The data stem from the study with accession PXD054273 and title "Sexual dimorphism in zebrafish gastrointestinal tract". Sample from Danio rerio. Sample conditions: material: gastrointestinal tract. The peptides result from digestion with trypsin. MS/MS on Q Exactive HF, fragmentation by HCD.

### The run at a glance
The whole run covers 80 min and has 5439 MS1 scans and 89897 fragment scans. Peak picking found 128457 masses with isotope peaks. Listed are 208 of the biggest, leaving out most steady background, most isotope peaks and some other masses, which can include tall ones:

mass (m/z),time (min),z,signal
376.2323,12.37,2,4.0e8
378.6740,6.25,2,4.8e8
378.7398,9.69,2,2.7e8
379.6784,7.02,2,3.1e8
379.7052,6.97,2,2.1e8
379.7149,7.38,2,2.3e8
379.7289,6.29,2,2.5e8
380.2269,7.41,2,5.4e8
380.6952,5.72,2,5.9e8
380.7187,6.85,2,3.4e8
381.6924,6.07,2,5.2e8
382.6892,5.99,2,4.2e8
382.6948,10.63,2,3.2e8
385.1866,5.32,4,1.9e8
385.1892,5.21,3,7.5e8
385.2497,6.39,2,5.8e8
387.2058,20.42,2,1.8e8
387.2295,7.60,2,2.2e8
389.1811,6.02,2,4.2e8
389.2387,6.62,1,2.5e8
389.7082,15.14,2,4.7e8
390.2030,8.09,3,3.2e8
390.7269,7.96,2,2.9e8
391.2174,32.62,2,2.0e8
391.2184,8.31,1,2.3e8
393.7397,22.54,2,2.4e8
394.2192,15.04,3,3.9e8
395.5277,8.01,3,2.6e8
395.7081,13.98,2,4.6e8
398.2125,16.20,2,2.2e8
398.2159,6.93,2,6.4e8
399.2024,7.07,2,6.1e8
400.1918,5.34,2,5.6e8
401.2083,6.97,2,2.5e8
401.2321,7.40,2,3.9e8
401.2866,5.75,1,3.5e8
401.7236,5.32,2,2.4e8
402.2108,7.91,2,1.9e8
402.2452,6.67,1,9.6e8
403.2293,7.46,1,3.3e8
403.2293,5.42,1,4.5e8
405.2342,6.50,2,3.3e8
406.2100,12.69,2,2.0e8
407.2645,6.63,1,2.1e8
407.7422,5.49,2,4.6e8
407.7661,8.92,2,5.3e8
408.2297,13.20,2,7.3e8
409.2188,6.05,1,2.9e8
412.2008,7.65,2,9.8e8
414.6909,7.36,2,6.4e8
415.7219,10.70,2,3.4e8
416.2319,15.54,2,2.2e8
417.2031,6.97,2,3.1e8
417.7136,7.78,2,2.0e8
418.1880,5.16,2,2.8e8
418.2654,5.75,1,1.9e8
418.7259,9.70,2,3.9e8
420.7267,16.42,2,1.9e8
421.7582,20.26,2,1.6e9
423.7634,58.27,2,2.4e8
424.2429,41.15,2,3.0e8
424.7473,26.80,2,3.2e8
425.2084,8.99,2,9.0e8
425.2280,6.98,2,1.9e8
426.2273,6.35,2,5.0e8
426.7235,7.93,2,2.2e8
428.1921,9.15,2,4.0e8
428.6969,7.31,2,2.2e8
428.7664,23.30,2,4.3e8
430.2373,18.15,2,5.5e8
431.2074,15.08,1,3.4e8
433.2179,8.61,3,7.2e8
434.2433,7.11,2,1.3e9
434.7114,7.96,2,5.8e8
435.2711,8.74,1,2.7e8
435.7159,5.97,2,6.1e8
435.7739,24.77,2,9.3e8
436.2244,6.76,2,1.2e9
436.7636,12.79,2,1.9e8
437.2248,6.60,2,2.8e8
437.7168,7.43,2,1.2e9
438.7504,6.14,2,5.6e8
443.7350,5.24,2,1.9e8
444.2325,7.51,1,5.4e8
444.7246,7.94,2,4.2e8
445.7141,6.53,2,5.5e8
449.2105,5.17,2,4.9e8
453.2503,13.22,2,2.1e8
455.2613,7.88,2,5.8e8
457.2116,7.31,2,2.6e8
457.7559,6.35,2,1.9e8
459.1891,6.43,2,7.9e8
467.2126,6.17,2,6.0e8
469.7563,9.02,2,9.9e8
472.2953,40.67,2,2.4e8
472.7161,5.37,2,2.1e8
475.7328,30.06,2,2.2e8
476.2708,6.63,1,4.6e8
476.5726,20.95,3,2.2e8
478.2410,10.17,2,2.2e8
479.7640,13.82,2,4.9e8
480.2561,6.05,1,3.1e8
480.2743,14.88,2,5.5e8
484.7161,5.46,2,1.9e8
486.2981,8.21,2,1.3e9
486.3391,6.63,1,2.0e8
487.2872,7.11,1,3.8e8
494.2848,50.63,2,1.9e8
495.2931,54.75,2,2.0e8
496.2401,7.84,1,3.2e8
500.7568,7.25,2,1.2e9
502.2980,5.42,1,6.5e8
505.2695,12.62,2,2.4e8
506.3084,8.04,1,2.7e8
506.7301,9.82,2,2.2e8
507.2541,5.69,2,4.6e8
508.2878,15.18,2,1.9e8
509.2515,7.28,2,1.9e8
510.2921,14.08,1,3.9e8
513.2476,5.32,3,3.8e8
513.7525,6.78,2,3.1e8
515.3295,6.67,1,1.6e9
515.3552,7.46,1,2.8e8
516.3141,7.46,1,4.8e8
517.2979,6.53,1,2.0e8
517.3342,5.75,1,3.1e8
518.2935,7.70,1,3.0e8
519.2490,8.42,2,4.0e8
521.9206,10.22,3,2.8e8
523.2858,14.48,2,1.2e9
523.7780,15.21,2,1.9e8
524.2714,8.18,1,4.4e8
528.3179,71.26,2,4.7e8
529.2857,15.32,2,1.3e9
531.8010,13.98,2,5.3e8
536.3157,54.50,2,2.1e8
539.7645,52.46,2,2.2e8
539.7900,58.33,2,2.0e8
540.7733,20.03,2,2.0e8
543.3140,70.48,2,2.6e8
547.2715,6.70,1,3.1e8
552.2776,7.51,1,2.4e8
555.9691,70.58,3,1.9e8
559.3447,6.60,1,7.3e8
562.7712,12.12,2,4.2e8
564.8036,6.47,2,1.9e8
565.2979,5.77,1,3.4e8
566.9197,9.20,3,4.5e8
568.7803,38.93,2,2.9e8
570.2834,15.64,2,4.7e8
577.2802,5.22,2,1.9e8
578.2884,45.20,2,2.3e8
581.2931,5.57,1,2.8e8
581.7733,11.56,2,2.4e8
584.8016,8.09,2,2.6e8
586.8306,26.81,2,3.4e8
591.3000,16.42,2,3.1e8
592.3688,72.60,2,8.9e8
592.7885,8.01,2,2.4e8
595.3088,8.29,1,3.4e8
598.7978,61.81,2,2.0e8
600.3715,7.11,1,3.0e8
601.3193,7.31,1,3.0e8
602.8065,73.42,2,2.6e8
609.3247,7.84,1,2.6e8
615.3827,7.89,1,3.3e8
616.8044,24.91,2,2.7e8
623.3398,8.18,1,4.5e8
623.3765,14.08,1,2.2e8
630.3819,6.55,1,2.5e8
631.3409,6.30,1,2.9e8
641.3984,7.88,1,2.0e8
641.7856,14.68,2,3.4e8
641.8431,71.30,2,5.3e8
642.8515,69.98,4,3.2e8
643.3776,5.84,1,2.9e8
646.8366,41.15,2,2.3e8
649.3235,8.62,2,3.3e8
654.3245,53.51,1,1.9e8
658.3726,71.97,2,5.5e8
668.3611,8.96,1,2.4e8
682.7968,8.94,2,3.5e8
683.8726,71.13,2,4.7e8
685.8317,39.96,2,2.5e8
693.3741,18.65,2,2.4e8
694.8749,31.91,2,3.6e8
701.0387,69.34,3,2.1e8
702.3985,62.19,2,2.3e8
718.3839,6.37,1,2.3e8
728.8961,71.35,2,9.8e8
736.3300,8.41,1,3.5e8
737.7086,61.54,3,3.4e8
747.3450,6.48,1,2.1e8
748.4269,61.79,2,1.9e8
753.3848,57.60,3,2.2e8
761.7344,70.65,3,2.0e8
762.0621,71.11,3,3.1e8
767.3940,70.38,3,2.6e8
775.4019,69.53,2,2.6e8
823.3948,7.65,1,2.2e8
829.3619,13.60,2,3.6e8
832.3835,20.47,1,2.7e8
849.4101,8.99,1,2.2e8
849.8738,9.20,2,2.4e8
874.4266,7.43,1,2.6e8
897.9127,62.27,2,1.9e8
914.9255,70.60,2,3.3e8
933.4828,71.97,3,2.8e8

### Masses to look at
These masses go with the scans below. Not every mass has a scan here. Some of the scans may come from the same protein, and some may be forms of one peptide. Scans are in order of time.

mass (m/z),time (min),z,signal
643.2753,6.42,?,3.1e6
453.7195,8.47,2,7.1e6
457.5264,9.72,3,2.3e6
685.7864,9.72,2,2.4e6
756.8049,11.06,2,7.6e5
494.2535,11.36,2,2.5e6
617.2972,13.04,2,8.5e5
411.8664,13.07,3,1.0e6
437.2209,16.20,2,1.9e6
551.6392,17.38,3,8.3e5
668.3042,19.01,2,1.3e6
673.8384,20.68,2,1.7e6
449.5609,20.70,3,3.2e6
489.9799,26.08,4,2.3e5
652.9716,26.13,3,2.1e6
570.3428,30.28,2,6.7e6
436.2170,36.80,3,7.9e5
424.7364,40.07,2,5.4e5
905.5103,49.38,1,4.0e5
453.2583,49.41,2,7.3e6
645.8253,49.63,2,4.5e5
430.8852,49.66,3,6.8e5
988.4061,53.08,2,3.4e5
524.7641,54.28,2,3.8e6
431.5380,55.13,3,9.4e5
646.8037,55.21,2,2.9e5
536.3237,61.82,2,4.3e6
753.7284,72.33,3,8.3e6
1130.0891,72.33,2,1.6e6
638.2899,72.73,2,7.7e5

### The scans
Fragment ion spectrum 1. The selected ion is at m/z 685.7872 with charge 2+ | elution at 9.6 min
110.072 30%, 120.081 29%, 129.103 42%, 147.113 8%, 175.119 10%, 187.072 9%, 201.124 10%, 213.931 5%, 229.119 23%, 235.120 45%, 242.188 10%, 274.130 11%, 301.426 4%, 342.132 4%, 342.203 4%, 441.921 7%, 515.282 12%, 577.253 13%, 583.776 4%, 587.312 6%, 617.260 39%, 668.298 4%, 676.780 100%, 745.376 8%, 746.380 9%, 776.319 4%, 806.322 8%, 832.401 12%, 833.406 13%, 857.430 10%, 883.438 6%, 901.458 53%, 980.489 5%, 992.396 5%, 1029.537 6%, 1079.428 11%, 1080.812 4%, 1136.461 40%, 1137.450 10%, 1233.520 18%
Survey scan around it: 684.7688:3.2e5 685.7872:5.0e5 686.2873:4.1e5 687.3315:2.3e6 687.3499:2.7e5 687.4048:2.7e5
Leading candidate: HPGSWNDANC[Carbamidomethyl]GR (very high)
Explained peaks: 175.119 -> y(1), 577.253 -> y(5), 806.322 -> y(7), 992.396 -> y(8), 1079.428 -> y(9), 1136.461 -> y(10), 1233.520 -> y(11), 617.260 -> y(11)++, 235.120 -> b(2), 274.130 -> b(3)-H2O, 776.319 -> b(7)-H2O, 676.780 -> precursor-H2O++, 187.072 -> int DA, 110.072 -> immonium H

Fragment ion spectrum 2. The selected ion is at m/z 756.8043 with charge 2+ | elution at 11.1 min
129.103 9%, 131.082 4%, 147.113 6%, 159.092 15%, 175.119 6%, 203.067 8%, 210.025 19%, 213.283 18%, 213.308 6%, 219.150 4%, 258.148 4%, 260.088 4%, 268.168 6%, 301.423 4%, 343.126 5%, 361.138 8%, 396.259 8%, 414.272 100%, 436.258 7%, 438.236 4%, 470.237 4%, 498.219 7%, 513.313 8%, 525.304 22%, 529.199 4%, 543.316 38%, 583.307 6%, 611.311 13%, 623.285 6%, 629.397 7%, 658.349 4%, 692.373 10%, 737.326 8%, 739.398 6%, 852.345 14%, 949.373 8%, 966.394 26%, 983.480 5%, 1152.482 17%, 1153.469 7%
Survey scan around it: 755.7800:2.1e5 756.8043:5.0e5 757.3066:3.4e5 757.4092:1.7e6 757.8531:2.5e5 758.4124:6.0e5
Leading candidate: SDGTWNDNSC[Carbamidomethyl]TQK (very high)
Explained peaks: 147.113 -> y(1), 623.285 -> y(5), 737.326 -> y(6), 852.345 -> y(7), 966.394 -> y(8), 1152.482 -> y(9), 203.067 -> b(2), 260.088 -> b(3), 361.138 -> b(4), 129.103 -> y(1)-H2O, 258.148 -> y(2)-NH3, 949.373 -> y(8)-NH3, 343.126 -> b(4)-H2O, 529.199 -> b(5)-H2O, 159.092 -> immonium W

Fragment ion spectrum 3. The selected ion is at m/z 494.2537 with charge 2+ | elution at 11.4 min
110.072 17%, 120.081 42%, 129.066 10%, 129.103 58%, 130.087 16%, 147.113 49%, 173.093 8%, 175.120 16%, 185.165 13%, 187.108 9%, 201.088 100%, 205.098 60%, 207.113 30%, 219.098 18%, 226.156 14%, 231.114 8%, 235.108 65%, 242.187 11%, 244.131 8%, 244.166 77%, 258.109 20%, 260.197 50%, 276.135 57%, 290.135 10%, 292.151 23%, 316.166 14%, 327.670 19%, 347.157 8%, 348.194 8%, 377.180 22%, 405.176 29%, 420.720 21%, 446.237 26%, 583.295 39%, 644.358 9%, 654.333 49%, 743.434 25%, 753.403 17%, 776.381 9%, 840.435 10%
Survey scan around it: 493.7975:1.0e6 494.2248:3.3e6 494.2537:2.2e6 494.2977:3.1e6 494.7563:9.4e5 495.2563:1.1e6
Leading candidate: FSVAHAAER (very high)
Explained peaks: 175.120 -> y(1), 446.237 -> y(4), 583.295 -> y(5), 292.151 -> y(5)++, 654.333 -> y(6), 327.670 -> y(6)++, 753.403 -> y(7), 840.435 -> y(8), 420.720 -> y(8)++, 235.108 -> b(2), 316.166 -> b(3)-H2O, 207.113 -> a(2), 110.072 -> immonium H, 120.081 -> immonium F

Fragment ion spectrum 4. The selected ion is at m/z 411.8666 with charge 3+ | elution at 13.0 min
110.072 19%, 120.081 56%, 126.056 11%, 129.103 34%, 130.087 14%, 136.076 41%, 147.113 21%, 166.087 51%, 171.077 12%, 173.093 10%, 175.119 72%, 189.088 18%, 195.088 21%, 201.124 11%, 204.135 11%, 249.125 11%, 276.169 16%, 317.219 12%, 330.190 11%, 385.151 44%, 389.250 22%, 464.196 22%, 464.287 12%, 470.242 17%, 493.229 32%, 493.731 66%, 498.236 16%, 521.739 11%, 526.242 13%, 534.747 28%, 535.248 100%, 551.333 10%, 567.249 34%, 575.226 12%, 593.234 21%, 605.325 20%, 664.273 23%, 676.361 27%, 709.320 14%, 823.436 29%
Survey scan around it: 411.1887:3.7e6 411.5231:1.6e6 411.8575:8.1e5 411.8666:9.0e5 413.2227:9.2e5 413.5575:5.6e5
Leading candidate: SEGHFASETIR (very high)
Explained peaks: 175.119 -> y(1), 389.250 -> y(3), 605.325 -> y(5), 676.361 -> y(6), 823.436 -> y(7), 189.088 -> a(2), 110.072 -> immonium H, 120.081 -> immonium F

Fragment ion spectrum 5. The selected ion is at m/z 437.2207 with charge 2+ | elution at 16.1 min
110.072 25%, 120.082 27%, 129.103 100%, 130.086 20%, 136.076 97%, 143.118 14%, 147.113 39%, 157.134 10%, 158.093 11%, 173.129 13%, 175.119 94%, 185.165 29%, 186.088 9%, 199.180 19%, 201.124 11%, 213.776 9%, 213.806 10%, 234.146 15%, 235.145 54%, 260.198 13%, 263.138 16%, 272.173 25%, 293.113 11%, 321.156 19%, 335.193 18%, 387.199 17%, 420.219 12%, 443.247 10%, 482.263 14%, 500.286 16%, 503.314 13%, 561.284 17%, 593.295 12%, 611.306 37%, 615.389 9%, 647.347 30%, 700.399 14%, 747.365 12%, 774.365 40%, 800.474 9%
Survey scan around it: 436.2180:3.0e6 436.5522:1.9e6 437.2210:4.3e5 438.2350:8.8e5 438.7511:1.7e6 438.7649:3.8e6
Leading candidate: VYEFTSK (very high)
Explained peaks: 147.113 -> y(1), 234.146 -> y(2), 335.193 -> y(3), 482.263 -> y(4), 611.306 -> y(5), 774.365 -> y(6), 263.138 -> b(2), 129.103 -> y(1)-H2O, 130.086 -> y(1)-NH3, 593.295 -> y(5)-H2O, 235.145 -> a(2), 293.113 -> int YE, 120.082 -> immonium F, 136.076 -> immonium Y

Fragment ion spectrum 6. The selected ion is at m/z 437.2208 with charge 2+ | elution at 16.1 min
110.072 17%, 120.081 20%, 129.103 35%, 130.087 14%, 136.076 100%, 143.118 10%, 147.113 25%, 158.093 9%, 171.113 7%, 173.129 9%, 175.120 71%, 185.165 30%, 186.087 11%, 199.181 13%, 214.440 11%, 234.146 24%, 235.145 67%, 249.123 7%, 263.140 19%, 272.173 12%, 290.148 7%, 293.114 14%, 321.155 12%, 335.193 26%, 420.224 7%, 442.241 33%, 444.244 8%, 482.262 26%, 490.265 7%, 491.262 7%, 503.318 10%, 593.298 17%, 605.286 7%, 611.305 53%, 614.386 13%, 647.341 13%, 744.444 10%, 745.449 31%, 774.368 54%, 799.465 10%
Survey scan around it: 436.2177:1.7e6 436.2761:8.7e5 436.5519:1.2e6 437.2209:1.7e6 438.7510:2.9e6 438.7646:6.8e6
The same precursor as scan 5 and at about the same time. Shared peaks include that scan's b(2), y(1), y(2), y(3), y(4), y(5) and y(6).
Leading candidate: VYEFTSK (very high)
Explained peaks: 147.113 -> y(1), 234.146 -> y(2), 335.193 -> y(3), 482.262 -> y(4), 611.305 -> y(5), 774.368 -> y(6), 263.140 -> b(2), 129.103 -> y(1)-H2O, 130.087 -> y(1)-NH3, 593.298 -> y(5)-H2O, 235.145 -> a(2), 249.123 -> int FT, 293.114 -> int YE, 120.081 -> immonium F, 136.076 -> immonium Y

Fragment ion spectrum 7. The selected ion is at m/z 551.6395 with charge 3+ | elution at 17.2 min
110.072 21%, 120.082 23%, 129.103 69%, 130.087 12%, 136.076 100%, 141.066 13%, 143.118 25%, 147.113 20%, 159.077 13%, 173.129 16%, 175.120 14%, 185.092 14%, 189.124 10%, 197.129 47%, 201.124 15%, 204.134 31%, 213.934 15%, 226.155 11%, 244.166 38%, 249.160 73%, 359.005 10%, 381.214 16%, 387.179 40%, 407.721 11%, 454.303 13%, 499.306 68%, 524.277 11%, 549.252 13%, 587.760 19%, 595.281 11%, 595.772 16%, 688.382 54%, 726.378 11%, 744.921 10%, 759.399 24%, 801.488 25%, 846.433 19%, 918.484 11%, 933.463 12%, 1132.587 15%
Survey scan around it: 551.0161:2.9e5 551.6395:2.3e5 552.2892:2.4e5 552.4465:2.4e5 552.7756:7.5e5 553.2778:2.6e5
Leading candidate: YIGGLHC[Carbamidomethyl]TPAKPLPK as its M+1 isotope (high)
Explained peaks: 147.113 -> y(1), 244.166 -> y(2), 454.303 -> y(4), 688.382 -> y(13)++, 744.921 -> y(14)++, 129.103 -> y(1)-H2O, 130.087 -> y(1)-NH3, 226.155 -> y(2)-H2O, 249.160 -> a(2), 110.072 -> immonium H, 136.076 -> immonium Y

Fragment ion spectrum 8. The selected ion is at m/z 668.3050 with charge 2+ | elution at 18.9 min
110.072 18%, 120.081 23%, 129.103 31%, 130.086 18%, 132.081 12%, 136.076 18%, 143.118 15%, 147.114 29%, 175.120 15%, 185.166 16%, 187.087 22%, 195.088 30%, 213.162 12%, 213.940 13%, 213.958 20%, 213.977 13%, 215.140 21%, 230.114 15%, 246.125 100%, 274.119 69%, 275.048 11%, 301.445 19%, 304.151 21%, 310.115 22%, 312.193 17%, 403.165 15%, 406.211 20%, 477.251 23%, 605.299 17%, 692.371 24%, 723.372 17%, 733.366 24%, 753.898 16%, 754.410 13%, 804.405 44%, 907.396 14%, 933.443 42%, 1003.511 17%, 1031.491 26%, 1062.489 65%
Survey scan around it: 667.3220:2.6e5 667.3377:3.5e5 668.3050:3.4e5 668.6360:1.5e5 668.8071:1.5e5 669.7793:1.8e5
Leading candidate: SWEEAQQAC[Carbamidomethyl]VK (very high)
Explained peaks: 147.114 -> y(1), 406.211 -> y(3), 477.251 -> y(4), 605.299 -> y(5), 733.366 -> y(6), 804.405 -> y(7), 933.443 -> y(8), 1062.489 -> y(9), 274.119 -> b(2), 403.165 -> b(3), 129.103 -> y(1)-H2O, 130.086 -> y(1)-NH3, 246.125 -> a(2)

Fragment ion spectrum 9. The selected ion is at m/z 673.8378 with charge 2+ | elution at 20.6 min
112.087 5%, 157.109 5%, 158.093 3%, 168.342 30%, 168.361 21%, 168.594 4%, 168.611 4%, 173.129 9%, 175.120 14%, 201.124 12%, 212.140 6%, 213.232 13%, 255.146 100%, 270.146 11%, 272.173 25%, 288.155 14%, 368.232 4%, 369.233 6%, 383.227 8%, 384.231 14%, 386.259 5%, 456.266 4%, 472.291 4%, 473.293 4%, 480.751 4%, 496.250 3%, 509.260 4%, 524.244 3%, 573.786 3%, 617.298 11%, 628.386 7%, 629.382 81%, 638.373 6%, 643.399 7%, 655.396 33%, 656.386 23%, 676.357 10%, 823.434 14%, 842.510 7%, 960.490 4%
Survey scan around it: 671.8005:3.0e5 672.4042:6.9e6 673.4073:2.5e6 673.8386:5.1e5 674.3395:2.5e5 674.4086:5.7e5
Leading candidate: ISEGHFASETIR (very high)
Explained peaks: 175.120 -> y(1), 823.434 -> y(7), 960.490 -> y(8), 480.751 -> y(8)++, 509.260 -> y(9)++, 573.786 -> y(10)++, 617.298 -> y(11)++, 201.124 -> b(2), 524.244 -> b(5), 157.109 -> y(1)-H2O, 158.093 -> y(1)-NH3, 173.129 -> a(2), 496.250 -> a(5), 112.087 -> immonium R-NH3

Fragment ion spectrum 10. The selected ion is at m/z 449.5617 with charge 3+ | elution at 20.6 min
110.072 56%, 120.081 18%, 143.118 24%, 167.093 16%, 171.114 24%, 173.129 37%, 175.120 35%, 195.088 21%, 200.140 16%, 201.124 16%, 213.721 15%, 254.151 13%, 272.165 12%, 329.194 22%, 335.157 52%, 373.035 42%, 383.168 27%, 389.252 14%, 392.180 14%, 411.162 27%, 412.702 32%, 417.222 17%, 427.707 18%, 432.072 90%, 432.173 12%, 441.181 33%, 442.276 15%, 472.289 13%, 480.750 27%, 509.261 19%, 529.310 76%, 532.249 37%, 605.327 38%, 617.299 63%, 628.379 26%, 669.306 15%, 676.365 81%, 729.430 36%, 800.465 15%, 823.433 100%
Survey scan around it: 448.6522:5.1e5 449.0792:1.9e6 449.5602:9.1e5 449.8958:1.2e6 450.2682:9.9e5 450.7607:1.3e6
The same neutral mass as scan 9, at another charge and at about the same time. Recurring here: scan 9's b(2), y(1), y(7), y(8)++, y(9)++ and y(11)++.
Leading candidate: ISEGHFASETIR (very high)
Explained peaks: 175.120 -> y(1), 389.252 -> y(3), 605.327 -> y(5), 676.365 -> y(6), 823.433 -> y(7), 480.750 -> y(8)++, 509.261 -> y(9)++, 617.299 -> y(11)++, 201.124 -> b(2), 173.129 -> a(2), 411.162 -> int SEGH, 110.072 -> immonium H, 120.081 -> immonium F

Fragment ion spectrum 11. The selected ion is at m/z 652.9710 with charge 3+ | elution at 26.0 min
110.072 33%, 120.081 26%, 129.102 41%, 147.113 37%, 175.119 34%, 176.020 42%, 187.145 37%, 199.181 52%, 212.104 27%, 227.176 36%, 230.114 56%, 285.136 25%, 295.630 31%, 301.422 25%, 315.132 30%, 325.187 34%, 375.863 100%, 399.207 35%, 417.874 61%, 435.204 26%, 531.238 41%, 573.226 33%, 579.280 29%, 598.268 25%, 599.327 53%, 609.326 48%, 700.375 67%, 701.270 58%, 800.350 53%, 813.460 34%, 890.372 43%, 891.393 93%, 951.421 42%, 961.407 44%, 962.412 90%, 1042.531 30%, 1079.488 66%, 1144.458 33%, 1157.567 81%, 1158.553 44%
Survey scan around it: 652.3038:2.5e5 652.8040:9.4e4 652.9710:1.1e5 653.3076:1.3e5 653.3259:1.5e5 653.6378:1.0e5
Leading candidate: HFC[Carbamidomethyl]QQVN[Deamidated]GGDLTSIHSR (high)
Explained peaks: 175.119 -> y(1), 399.207 -> y(3), 599.327 -> y(5), 700.375 -> y(6), 813.460 -> y(7), 1042.531 -> y(10), 1157.567 -> y(11), 579.280 -> y(11)++, 285.136 -> b(2), 573.226 -> b(4), 800.350 -> b(6), 1144.458 -> b(10), 110.072 -> immonium H, 120.081 -> immonium F

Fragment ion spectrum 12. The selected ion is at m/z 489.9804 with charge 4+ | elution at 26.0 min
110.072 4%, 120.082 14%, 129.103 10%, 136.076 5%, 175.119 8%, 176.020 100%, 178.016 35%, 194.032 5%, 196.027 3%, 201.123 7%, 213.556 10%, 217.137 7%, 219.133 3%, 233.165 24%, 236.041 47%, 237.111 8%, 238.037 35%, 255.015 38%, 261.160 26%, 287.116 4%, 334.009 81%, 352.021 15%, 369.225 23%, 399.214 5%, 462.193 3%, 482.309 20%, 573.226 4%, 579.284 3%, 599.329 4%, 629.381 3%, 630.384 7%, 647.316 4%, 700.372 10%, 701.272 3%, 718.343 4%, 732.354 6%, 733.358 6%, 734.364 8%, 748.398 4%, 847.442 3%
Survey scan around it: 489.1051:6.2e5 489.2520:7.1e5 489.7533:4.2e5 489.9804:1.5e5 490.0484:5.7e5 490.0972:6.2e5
Same neutral mass as scan 11, at another charge and at about the same time. Recurring here: scan 11's b(4), y(1), y(3), y(5), y(6) and y(11)++.
Leading candidate: HFC[Carbamidomethyl]QQVN[Deamidated]GGDLTSIHSR (moderate)
Explained peaks: 175.119 -> y(1), 399.214 -> y(3), 599.329 -> y(5), 700.372 -> y(6), 579.284 -> y(11)++, 573.226 -> b(4), 287.116 -> b(4)++, 110.072 -> immonium H, 120.082 -> immonium F

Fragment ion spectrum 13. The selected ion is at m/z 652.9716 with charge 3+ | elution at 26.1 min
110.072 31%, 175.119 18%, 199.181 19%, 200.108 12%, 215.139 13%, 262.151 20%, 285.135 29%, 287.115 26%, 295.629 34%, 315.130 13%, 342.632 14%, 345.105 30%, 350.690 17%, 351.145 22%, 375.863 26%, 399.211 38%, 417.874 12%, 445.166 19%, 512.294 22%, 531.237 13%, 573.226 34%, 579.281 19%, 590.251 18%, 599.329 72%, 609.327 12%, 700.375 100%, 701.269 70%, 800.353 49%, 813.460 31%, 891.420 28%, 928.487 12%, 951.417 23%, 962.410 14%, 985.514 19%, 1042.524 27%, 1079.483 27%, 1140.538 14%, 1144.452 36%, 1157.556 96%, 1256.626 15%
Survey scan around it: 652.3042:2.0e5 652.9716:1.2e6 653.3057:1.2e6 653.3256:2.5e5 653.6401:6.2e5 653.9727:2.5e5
The same precursor as scan 11 and at about the same time. Shared peaks include scan 11's y(1), y(3), y(5), y(6), y(7), y(10), y(11) and y(11)++.
Leading candidate: HFC[Carbamidomethyl]QQVN[Deamidated]GGDLTSIHSR (very high)
Explained peaks: 175.119 -> y(1), 262.151 -> y(2), 399.211 -> y(3), 200.108 -> y(3)++, 512.294 -> y(4), 599.329 -> y(5), 700.375 -> y(6), 350.690 -> y(6)++, 813.460 -> y(7), 928.487 -> y(8), 985.514 -> y(9), 1042.524 -> y(10), 1157.556 -> y(11), 579.281 -> y(11)++, 1256.626 -> y(12), 285.135 -> b(2), 445.166 -> b(3), 573.226 -> b(4), 287.115 -> b(4)++, 351.145 -> b(5)++, 800.353 -> b(6), 1144.452 -> b(10), 1140.538 -> y(11)-NH3, 342.632 -> b(5)-NH3++, 215.139 -> int LT, 345.105 -> int N[Deamidated]GGD, 110.072 -> immonium H

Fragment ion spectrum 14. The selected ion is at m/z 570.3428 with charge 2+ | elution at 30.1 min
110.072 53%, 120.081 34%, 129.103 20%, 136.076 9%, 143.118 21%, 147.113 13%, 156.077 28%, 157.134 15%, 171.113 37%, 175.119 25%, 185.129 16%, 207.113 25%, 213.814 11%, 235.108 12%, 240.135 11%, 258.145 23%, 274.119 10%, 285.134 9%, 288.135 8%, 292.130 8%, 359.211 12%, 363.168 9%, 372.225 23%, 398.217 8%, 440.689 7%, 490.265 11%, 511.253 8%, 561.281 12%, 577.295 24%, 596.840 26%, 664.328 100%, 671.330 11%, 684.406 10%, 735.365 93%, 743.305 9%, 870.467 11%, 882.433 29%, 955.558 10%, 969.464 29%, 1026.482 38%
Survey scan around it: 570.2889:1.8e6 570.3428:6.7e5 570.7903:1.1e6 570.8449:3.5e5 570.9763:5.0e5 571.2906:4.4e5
Leading candidate: IASALAQIPQK (high)
Explained peaks: 147.113 -> y(1), 372.225 -> y(3), 684.406 -> y(6), 955.558 -> y(9), 185.129 -> b(2), 129.103 -> y(1)-H2O, 258.145 -> y(2)-NH3, 157.134 -> a(2)
Apparently also in the isolation window: LGSFASSSLDR (2+), giving 171.113 -> b(2), 175.119 -> y(1), 490.265 -> y(4), 577.295 -> y(5), 664.328 -> y(6), 735.365 -> y(7), 882.433 -> y(8), 969.464 -> y(9), 1026.482 -> y(10)

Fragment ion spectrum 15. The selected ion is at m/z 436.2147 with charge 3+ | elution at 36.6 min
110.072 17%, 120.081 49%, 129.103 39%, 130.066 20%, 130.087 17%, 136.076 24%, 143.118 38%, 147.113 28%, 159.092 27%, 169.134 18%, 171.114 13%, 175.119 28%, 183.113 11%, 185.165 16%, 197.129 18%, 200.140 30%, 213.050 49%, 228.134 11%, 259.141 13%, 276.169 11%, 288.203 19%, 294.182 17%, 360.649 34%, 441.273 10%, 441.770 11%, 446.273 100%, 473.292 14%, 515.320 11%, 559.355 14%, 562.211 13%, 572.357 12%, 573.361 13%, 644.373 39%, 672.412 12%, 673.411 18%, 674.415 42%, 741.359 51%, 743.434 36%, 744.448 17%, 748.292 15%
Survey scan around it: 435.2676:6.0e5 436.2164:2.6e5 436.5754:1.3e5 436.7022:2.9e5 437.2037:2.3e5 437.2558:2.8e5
Leading candidate: YHNM[Oxidation]WIGLTR (low)
Explained peaks: 175.119 -> y(1), 276.169 -> y(2), 446.273 -> y(4), 559.355 -> y(5), 562.211 -> b(4), 748.292 -> b(5), 259.141 -> y(2)-NH3, 110.072 -> immonium H, 136.076 -> immonium Y, 159.092 -> immonium W

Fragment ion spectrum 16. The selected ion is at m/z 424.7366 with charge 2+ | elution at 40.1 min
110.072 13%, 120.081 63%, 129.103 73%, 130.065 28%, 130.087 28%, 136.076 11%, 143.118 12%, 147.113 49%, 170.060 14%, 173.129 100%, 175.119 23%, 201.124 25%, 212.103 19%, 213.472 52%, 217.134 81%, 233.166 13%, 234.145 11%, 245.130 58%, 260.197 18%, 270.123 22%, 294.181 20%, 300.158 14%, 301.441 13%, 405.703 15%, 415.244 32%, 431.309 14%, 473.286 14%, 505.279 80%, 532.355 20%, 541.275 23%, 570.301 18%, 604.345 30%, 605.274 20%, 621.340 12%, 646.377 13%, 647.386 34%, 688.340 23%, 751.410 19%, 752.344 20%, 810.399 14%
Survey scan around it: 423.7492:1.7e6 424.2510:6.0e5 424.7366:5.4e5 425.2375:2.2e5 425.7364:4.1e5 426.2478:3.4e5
Leading candidate: PFVPNFK (very high)
Explained peaks: 147.113 -> y(1), 294.181 -> y(2), 505.279 -> y(4), 604.345 -> y(5), 751.410 -> y(6), 245.130 -> b(2), 129.103 -> y(1)-H2O, 130.087 -> y(1)-NH3, 217.134 -> a(2), 120.081 -> immonium F

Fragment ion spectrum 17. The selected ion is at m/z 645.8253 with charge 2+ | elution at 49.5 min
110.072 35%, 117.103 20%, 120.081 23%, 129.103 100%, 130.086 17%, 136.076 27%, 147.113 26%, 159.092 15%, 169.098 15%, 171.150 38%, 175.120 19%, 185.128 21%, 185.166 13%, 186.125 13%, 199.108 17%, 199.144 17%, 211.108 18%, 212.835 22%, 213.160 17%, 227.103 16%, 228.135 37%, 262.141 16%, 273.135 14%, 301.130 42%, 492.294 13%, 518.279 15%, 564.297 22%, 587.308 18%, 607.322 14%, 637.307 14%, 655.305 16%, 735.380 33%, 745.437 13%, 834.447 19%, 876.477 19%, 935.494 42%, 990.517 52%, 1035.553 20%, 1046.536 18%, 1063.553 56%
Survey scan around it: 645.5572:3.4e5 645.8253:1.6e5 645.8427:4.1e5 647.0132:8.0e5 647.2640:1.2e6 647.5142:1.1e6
Leading candidate: YHNMWIGLTR (high)
Explained peaks: 175.120 -> y(1), 745.437 -> y(6), 876.477 -> y(7), 990.517 -> y(8), 564.297 -> y(9)++, 301.130 -> b(2), 273.135 -> a(2), 637.307 -> precursor-NH3++, 110.072 -> immonium H, 136.076 -> immonium Y, 159.092 -> immonium W
Apparently also in the isolation window: VQQTVQDLFGR (2+), giving 228.135 -> b(2), 492.294 -> y(4), 607.322 -> y(5), 735.380 -> y(6), 834.447 -> y(7), 935.494 -> y(8), 1063.553 -> y(9)

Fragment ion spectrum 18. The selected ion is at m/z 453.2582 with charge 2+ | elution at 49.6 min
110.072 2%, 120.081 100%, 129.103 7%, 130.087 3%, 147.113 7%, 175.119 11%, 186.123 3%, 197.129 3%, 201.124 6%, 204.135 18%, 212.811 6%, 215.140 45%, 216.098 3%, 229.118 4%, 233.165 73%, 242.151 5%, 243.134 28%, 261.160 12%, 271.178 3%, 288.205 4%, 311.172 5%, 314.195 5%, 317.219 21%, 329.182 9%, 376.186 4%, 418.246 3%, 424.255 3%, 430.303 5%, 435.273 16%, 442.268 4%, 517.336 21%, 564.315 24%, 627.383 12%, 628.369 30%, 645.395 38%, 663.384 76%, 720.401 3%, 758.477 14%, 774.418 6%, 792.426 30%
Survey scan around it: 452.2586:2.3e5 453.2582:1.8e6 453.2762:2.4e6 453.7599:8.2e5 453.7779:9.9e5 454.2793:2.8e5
Leading candidate: LEVEFIR (very high)
Explained peaks: 175.119 -> y(1), 288.205 -> y(2), 435.273 -> y(3), 564.315 -> y(4), 663.384 -> y(5), 792.426 -> y(6), 243.134 -> b(2), 271.178 -> y(2)-NH3, 418.246 -> y(3)-NH3, 774.418 -> y(6)-H2O, 215.140 -> a(2), 201.124 -> int EV-CO, 229.118 -> int EV, 376.186 -> int VEF, 120.081 -> immonium F
Apparently also in the isolation window: FLQSILGK (2+), giving 147.113 -> y(1), 204.135 -> y(2), 261.160 -> b(2), 317.219 -> y(3), 430.303 -> y(4), 517.336 -> y(5), 645.395 -> y(6), 758.477 -> y(7)

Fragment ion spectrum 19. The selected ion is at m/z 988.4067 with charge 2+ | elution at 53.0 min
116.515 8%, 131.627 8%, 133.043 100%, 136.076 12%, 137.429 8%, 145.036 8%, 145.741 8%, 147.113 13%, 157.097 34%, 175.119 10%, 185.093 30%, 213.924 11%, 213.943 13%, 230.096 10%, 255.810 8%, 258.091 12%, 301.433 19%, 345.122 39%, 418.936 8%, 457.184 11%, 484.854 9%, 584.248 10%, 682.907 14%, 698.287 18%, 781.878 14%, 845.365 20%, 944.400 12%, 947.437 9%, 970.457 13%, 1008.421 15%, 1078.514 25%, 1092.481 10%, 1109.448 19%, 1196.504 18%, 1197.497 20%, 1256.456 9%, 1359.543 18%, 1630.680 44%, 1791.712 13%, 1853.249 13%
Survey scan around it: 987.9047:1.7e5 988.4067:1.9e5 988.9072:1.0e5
Leading candidate: SPC[Carbamidomethyl]PSSYSTYFNNC[Carbamidomethyl]YK as its M+1 isotope (very high)
Explained peaks: 147.113 -> y(1), 584.248 -> y(4), 698.287 -> y(5), 845.365 -> y(6), 1008.421 -> y(7), 1196.504 -> y(9), 1359.543 -> y(10), 1630.680 -> y(13), 944.400 -> y(15)++, 185.093 -> b(2), 345.122 -> b(3), 157.097 -> a(2), 230.096 -> int PC[Carbamidomethyl]-CO, 258.091 -> int PC[Carbamidomethyl], 133.043 -> immonium C(cam), 136.076 -> immonium Y, 1197.497 -> y(9) M+1

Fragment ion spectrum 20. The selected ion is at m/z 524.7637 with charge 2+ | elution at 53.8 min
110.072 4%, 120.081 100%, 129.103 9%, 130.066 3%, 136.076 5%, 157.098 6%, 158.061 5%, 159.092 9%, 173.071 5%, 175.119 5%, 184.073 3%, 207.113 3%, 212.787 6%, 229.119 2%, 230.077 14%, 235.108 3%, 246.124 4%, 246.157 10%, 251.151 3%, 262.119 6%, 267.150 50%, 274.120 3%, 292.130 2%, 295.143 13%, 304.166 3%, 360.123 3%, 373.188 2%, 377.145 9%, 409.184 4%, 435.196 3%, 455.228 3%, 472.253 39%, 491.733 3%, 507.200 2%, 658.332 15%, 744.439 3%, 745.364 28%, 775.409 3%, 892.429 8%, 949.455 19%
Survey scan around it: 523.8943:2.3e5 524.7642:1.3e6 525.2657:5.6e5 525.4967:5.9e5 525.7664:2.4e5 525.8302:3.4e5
Leading candidate: VGFSWPEAR (very high)
Explained peaks: 175.119 -> y(1), 246.157 -> y(2), 472.253 -> y(4), 658.332 -> y(5), 745.364 -> y(6), 373.188 -> y(6)++, 892.429 -> y(7), 949.455 -> y(8), 157.098 -> b(2), 304.166 -> b(3), 455.228 -> y(4)-NH3, 129.103 -> a(2), 207.113 -> int FS-CO, 235.108 -> int FS, 246.124 -> int SW-CO, 274.120 -> int SW, 292.130 -> int GFS, 120.081 -> immonium F, 159.092 -> immonium W

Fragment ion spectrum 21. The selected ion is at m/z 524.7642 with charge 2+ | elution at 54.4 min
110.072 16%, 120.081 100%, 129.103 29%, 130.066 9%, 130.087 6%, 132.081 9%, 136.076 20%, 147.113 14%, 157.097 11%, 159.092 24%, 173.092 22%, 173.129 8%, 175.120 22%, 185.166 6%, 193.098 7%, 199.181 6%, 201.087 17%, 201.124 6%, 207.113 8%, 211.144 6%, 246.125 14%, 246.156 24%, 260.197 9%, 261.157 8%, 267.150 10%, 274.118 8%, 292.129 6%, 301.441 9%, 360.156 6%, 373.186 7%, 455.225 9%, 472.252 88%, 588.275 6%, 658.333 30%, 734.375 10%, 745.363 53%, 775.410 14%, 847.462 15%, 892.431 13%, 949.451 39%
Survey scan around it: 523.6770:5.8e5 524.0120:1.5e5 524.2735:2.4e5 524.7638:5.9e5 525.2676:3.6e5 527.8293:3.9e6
The same precursor as scan 20. Shared peaks include scan 20's y(1), y(2), y(4), y(5), y(6), y(6)++, y(7) and y(8).
Leading candidate: VGFSWPEAR (very high)
Explained peaks: 175.120 -> y(1), 246.156 -> y(2), 472.252 -> y(4), 658.333 -> y(5), 745.363 -> y(6), 373.186 -> y(6)++, 892.431 -> y(7), 949.451 -> y(8), 157.097 -> b(2), 455.225 -> y(4)-NH3, 129.103 -> a(2), 173.092 -> int EA-CO, 201.087 -> int EA, 246.125 -> int SW-CO, 274.118 -> int SW, 292.129 -> int GFS, 120.081 -> immonium F, 159.092 -> immonium W

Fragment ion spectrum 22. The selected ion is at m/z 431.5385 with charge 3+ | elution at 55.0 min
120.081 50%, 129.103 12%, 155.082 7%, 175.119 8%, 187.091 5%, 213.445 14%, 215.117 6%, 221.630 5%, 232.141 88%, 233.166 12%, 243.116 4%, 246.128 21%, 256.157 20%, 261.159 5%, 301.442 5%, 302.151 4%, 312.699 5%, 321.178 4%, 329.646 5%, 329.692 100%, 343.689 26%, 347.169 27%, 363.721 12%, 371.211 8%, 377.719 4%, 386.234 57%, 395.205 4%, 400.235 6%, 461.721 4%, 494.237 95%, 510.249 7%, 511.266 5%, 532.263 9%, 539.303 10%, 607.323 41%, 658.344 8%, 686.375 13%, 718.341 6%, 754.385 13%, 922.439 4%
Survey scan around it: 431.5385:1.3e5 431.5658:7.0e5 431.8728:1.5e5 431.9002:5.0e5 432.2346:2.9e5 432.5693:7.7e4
Leading candidate: C[Carbamidomethyl]LPGFWHYGR (very high)
Explained peaks: 175.119 -> y(1), 232.141 -> y(2), 395.205 -> y(3), 532.263 -> y(4), 718.341 -> y(5), 922.439 -> y(7), 461.721 -> y(7)++, 510.249 -> y(8)++, 215.117 -> y(2)-NH3, 246.128 -> a(2), 302.151 -> int PGF, 120.081 -> immonium F

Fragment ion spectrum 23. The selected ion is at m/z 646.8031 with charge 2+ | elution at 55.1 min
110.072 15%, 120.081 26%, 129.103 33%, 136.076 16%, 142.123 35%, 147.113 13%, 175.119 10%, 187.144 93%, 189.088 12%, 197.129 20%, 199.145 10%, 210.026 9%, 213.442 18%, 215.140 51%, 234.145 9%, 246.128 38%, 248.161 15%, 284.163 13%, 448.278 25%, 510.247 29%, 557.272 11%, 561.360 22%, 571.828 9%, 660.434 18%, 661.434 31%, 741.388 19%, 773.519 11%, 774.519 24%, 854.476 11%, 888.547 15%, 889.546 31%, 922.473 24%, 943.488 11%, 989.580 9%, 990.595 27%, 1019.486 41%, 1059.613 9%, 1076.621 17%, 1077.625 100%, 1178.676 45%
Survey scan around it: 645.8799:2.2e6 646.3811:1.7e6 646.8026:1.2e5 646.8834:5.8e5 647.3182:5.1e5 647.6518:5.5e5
Leading candidate: C[Carbamidomethyl]LPGFWHYGR (low)
Explained peaks: 175.119 -> y(1), 1019.486 -> y(8), 510.247 -> y(8)++, 246.128 -> a(2), 110.072 -> immonium H, 120.081 -> immonium F, 136.076 -> immonium Y

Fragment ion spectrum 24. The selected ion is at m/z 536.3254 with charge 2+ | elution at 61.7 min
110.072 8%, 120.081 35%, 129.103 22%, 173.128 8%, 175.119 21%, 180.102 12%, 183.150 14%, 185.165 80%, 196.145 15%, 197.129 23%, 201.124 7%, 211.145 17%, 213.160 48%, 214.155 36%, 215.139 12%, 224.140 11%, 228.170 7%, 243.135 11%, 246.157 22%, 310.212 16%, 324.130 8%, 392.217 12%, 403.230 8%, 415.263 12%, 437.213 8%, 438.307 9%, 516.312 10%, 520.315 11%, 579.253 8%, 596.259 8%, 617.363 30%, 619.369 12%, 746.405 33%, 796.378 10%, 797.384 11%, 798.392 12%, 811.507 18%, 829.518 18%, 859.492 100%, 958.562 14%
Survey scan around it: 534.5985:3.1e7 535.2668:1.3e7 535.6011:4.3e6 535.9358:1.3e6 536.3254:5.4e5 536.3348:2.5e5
Leading candidate: IVLETLIDR (very high)
Explained peaks: 175.119 -> y(1), 403.230 -> y(3), 516.312 -> y(4), 617.363 -> y(5), 746.405 -> y(6), 859.492 -> y(7), 958.562 -> y(8), 213.160 -> b(2), 185.165 -> a(2), 197.129 -> int TL-H2O, 215.139 -> int TL, 243.135 -> int LE

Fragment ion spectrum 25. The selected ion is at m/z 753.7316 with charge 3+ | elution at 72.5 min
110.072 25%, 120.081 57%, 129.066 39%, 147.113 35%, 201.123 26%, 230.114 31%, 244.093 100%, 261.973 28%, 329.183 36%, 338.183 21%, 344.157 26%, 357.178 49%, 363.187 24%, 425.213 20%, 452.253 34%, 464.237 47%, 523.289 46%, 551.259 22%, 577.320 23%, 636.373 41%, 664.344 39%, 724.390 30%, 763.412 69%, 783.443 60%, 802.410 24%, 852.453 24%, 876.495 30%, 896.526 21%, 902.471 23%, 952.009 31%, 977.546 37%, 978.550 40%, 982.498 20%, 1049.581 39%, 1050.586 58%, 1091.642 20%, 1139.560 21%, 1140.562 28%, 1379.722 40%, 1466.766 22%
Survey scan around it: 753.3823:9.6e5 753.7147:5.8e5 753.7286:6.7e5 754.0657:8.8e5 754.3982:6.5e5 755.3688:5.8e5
Leading candidate: GADLVSIHSPQEELFLAGFTK (high)
Explained peaks: 147.113 -> y(1), 452.253 -> y(4), 523.289 -> y(5), 636.373 -> y(6), 783.443 -> y(7), 896.526 -> y(8), 1379.722 -> y(12), 1466.766 -> y(13), 802.410 -> y(14)++, 902.471 -> y(16)++, 952.009 -> y(17)++, 129.066 -> b(2), 244.093 -> b(3), 357.178 -> b(4), 329.183 -> a(4), 201.123 -> int SI, 338.183 -> int SIH, 425.213 -> int SIHS, 110.072 -> immonium H, 120.081 -> immonium F
Apparently also in the isolation window: LGEHNIVINEGTEQFITSEK (3+), giving 363.187 -> y(3), 464.237 -> y(4), 551.259 -> b(5), 577.320 -> y(5), 664.344 -> b(6), 724.390 -> y(6), 763.412 -> b(7), 852.453 -> y(7), 876.495 -> b(8), 1139.560 -> y(10)

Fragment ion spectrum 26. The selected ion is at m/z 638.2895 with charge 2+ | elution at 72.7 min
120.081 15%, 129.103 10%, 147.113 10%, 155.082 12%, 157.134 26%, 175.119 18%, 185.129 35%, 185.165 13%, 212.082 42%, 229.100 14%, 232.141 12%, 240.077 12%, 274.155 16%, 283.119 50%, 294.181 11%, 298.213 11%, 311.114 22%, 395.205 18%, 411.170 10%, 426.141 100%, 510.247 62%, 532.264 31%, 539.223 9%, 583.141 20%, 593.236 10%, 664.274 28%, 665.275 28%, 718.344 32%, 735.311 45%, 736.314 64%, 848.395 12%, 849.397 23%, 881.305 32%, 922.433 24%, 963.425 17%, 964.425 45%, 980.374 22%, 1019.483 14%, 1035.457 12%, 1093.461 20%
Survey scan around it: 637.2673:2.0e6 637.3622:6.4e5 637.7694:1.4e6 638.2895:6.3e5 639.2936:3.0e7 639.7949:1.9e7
Against scan 22, the neutral mass is about 17.03 Da lighter. Shared peaks include scan 22's y(1), y(2), y(3), y(4), y(5), y(7) and y(8)++.
Leading candidate: C[Pyro-carbamidomethyl]LPGFWHYGR (moderate)
Explained peaks: 175.119 -> y(1), 232.141 -> y(2), 395.205 -> y(3), 532.264 -> y(4), 718.344 -> y(5), 922.433 -> y(7), 1019.483 -> y(8), 510.247 -> y(8)++, 411.170 -> b(4), 229.100 -> a(2), 120.081 -> immonium F

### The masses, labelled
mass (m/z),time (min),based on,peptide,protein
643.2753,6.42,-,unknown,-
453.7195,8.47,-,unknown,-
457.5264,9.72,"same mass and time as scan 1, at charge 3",HPGSWNDANC[Carbamidomethyl]GR,C-type mannose receptor 2 isoform X1 (A0AC58IBQ2)
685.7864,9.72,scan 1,HPGSWNDANC[Carbamidomethyl]GR,C-type mannose receptor 2 isoform X1 (A0AC58IBQ2)
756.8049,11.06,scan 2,SDGTWNDNSC[Carbamidomethyl]TQK,C-type mannose receptor 2 isoform X1 (A0AC58IBQ2)
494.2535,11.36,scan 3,FSVAHAAER,a variant or close relative of ugt2b6
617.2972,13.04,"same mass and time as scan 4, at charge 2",SEGHFASETIR,sptan1
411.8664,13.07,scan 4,SEGHFASETIR,sptan1
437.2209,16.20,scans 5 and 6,VYEFTSK,ugt2b6
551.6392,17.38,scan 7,YIGGLHC[Carbamidomethyl]TPAKPLPK as its M+1 isotope,ugt2b6
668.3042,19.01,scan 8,SWEEAQQAC[Carbamidomethyl]VK,C-type mannose receptor 2 isoform X1 (A0AC58IBQ2)
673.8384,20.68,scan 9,ISEGHFASETIR,sptan1
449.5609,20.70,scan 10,ISEGHFASETIR,sptan1
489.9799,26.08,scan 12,HFC[Carbamidomethyl]QQVN[Deamidated]GGDLTSIHSR (uncertain),"C-type mannose receptor 2 isoform X1 (A0AC58IBQ2), if the peptide is right"
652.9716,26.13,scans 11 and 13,HFC[Carbamidomethyl]QQVN[Deamidated]GGDLTSIHSR,C-type mannose receptor 2 isoform X1 (A0AC58IBQ2)
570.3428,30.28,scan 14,IASALAQIPQK,ugt2b6
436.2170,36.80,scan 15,YHNM[Oxidation]WIGLTR (uncertain),"C-type mannose receptor 2 isoform X1 (A0AC58IBQ2), if the peptide is right"
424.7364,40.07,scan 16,PFVPNFK,ugt2b6
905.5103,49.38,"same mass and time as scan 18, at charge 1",LEVEFIR,C-type mannose receptor 2 isoform X1 (A0AC58IBQ2)
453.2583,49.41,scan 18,LEVEFIR,C-type mannose receptor 2 isoform X1 (A0AC58IBQ2)
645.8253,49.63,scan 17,YHNMWIGLTR,C-type mannose receptor 2 isoform X1 (A0AC58IBQ2)
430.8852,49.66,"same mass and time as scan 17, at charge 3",YHNMWIGLTR,C-type mannose receptor 2 isoform X1 (A0AC58IBQ2)
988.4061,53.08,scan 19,SPC[Carbamidomethyl]PSSYSTYFNNC[Carbamidomethyl]YK as its M+1 isotope,C-type mannose receptor 2 isoform X1 (A0AC58IBQ2)
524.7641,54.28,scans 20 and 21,VGFSWPEAR,C-type mannose receptor 2 isoform X1 (A0AC58IBQ2)
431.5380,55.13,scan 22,C[Carbamidomethyl]LPGFWHYGR,C-type mannose receptor 2 isoform X1 (A0AC58IBQ2)
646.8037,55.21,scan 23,C[Carbamidomethyl]LPGFWHYGR (uncertain),"C-type mannose receptor 2 isoform X1 (A0AC58IBQ2), if the peptide is right"
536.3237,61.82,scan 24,IVLETLIDR,ugt2b6
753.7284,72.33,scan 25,GADLVSIHSPQEELFLAGFTK,C-type mannose receptor 2 isoform X1 (A0AC58IBQ2)
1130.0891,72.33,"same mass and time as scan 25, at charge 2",GADLVSIHSPQEELFLAGFTK,C-type mannose receptor 2 isoform X1 (A0AC58IBQ2)
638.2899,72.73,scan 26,C[Pyro-carbamidomethyl]LPGFWHYGR (uncertain),"C-type mannose receptor 2 isoform X1 (A0AC58IBQ2), if the peptide is right"

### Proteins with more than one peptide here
- Scans 1, 2, 8, 11, 13, 17, 18, 19, 20, 21, 22 and 25: 10 peptides of C-type mannose receptor 2 isoform X1 (LOC100537272, A0AC58IBQ2). These scans cover residues 1410-1430, 1632-1643, 1820-1835, 1842-1852, 1964-1973, 1983-2015, 2022-2031 and 2074-2086 of its 2176 residues. Scans 12, 15, 23 and 26 may belong here too.
- Scans 3, 5, 6, 7, 14, 16 and 24: 6 peptides of UDP-glucuronosyltransferase (ugt2b6, A8WGC1) or of its close relatives.
- Scans 4, 9 and 10: 2 peptides of Spectrin alpha chain, non-erythrocytic 1 (sptan1, A0A8M9PQF2). These scans cover residues 110-121 of its 2501 residues.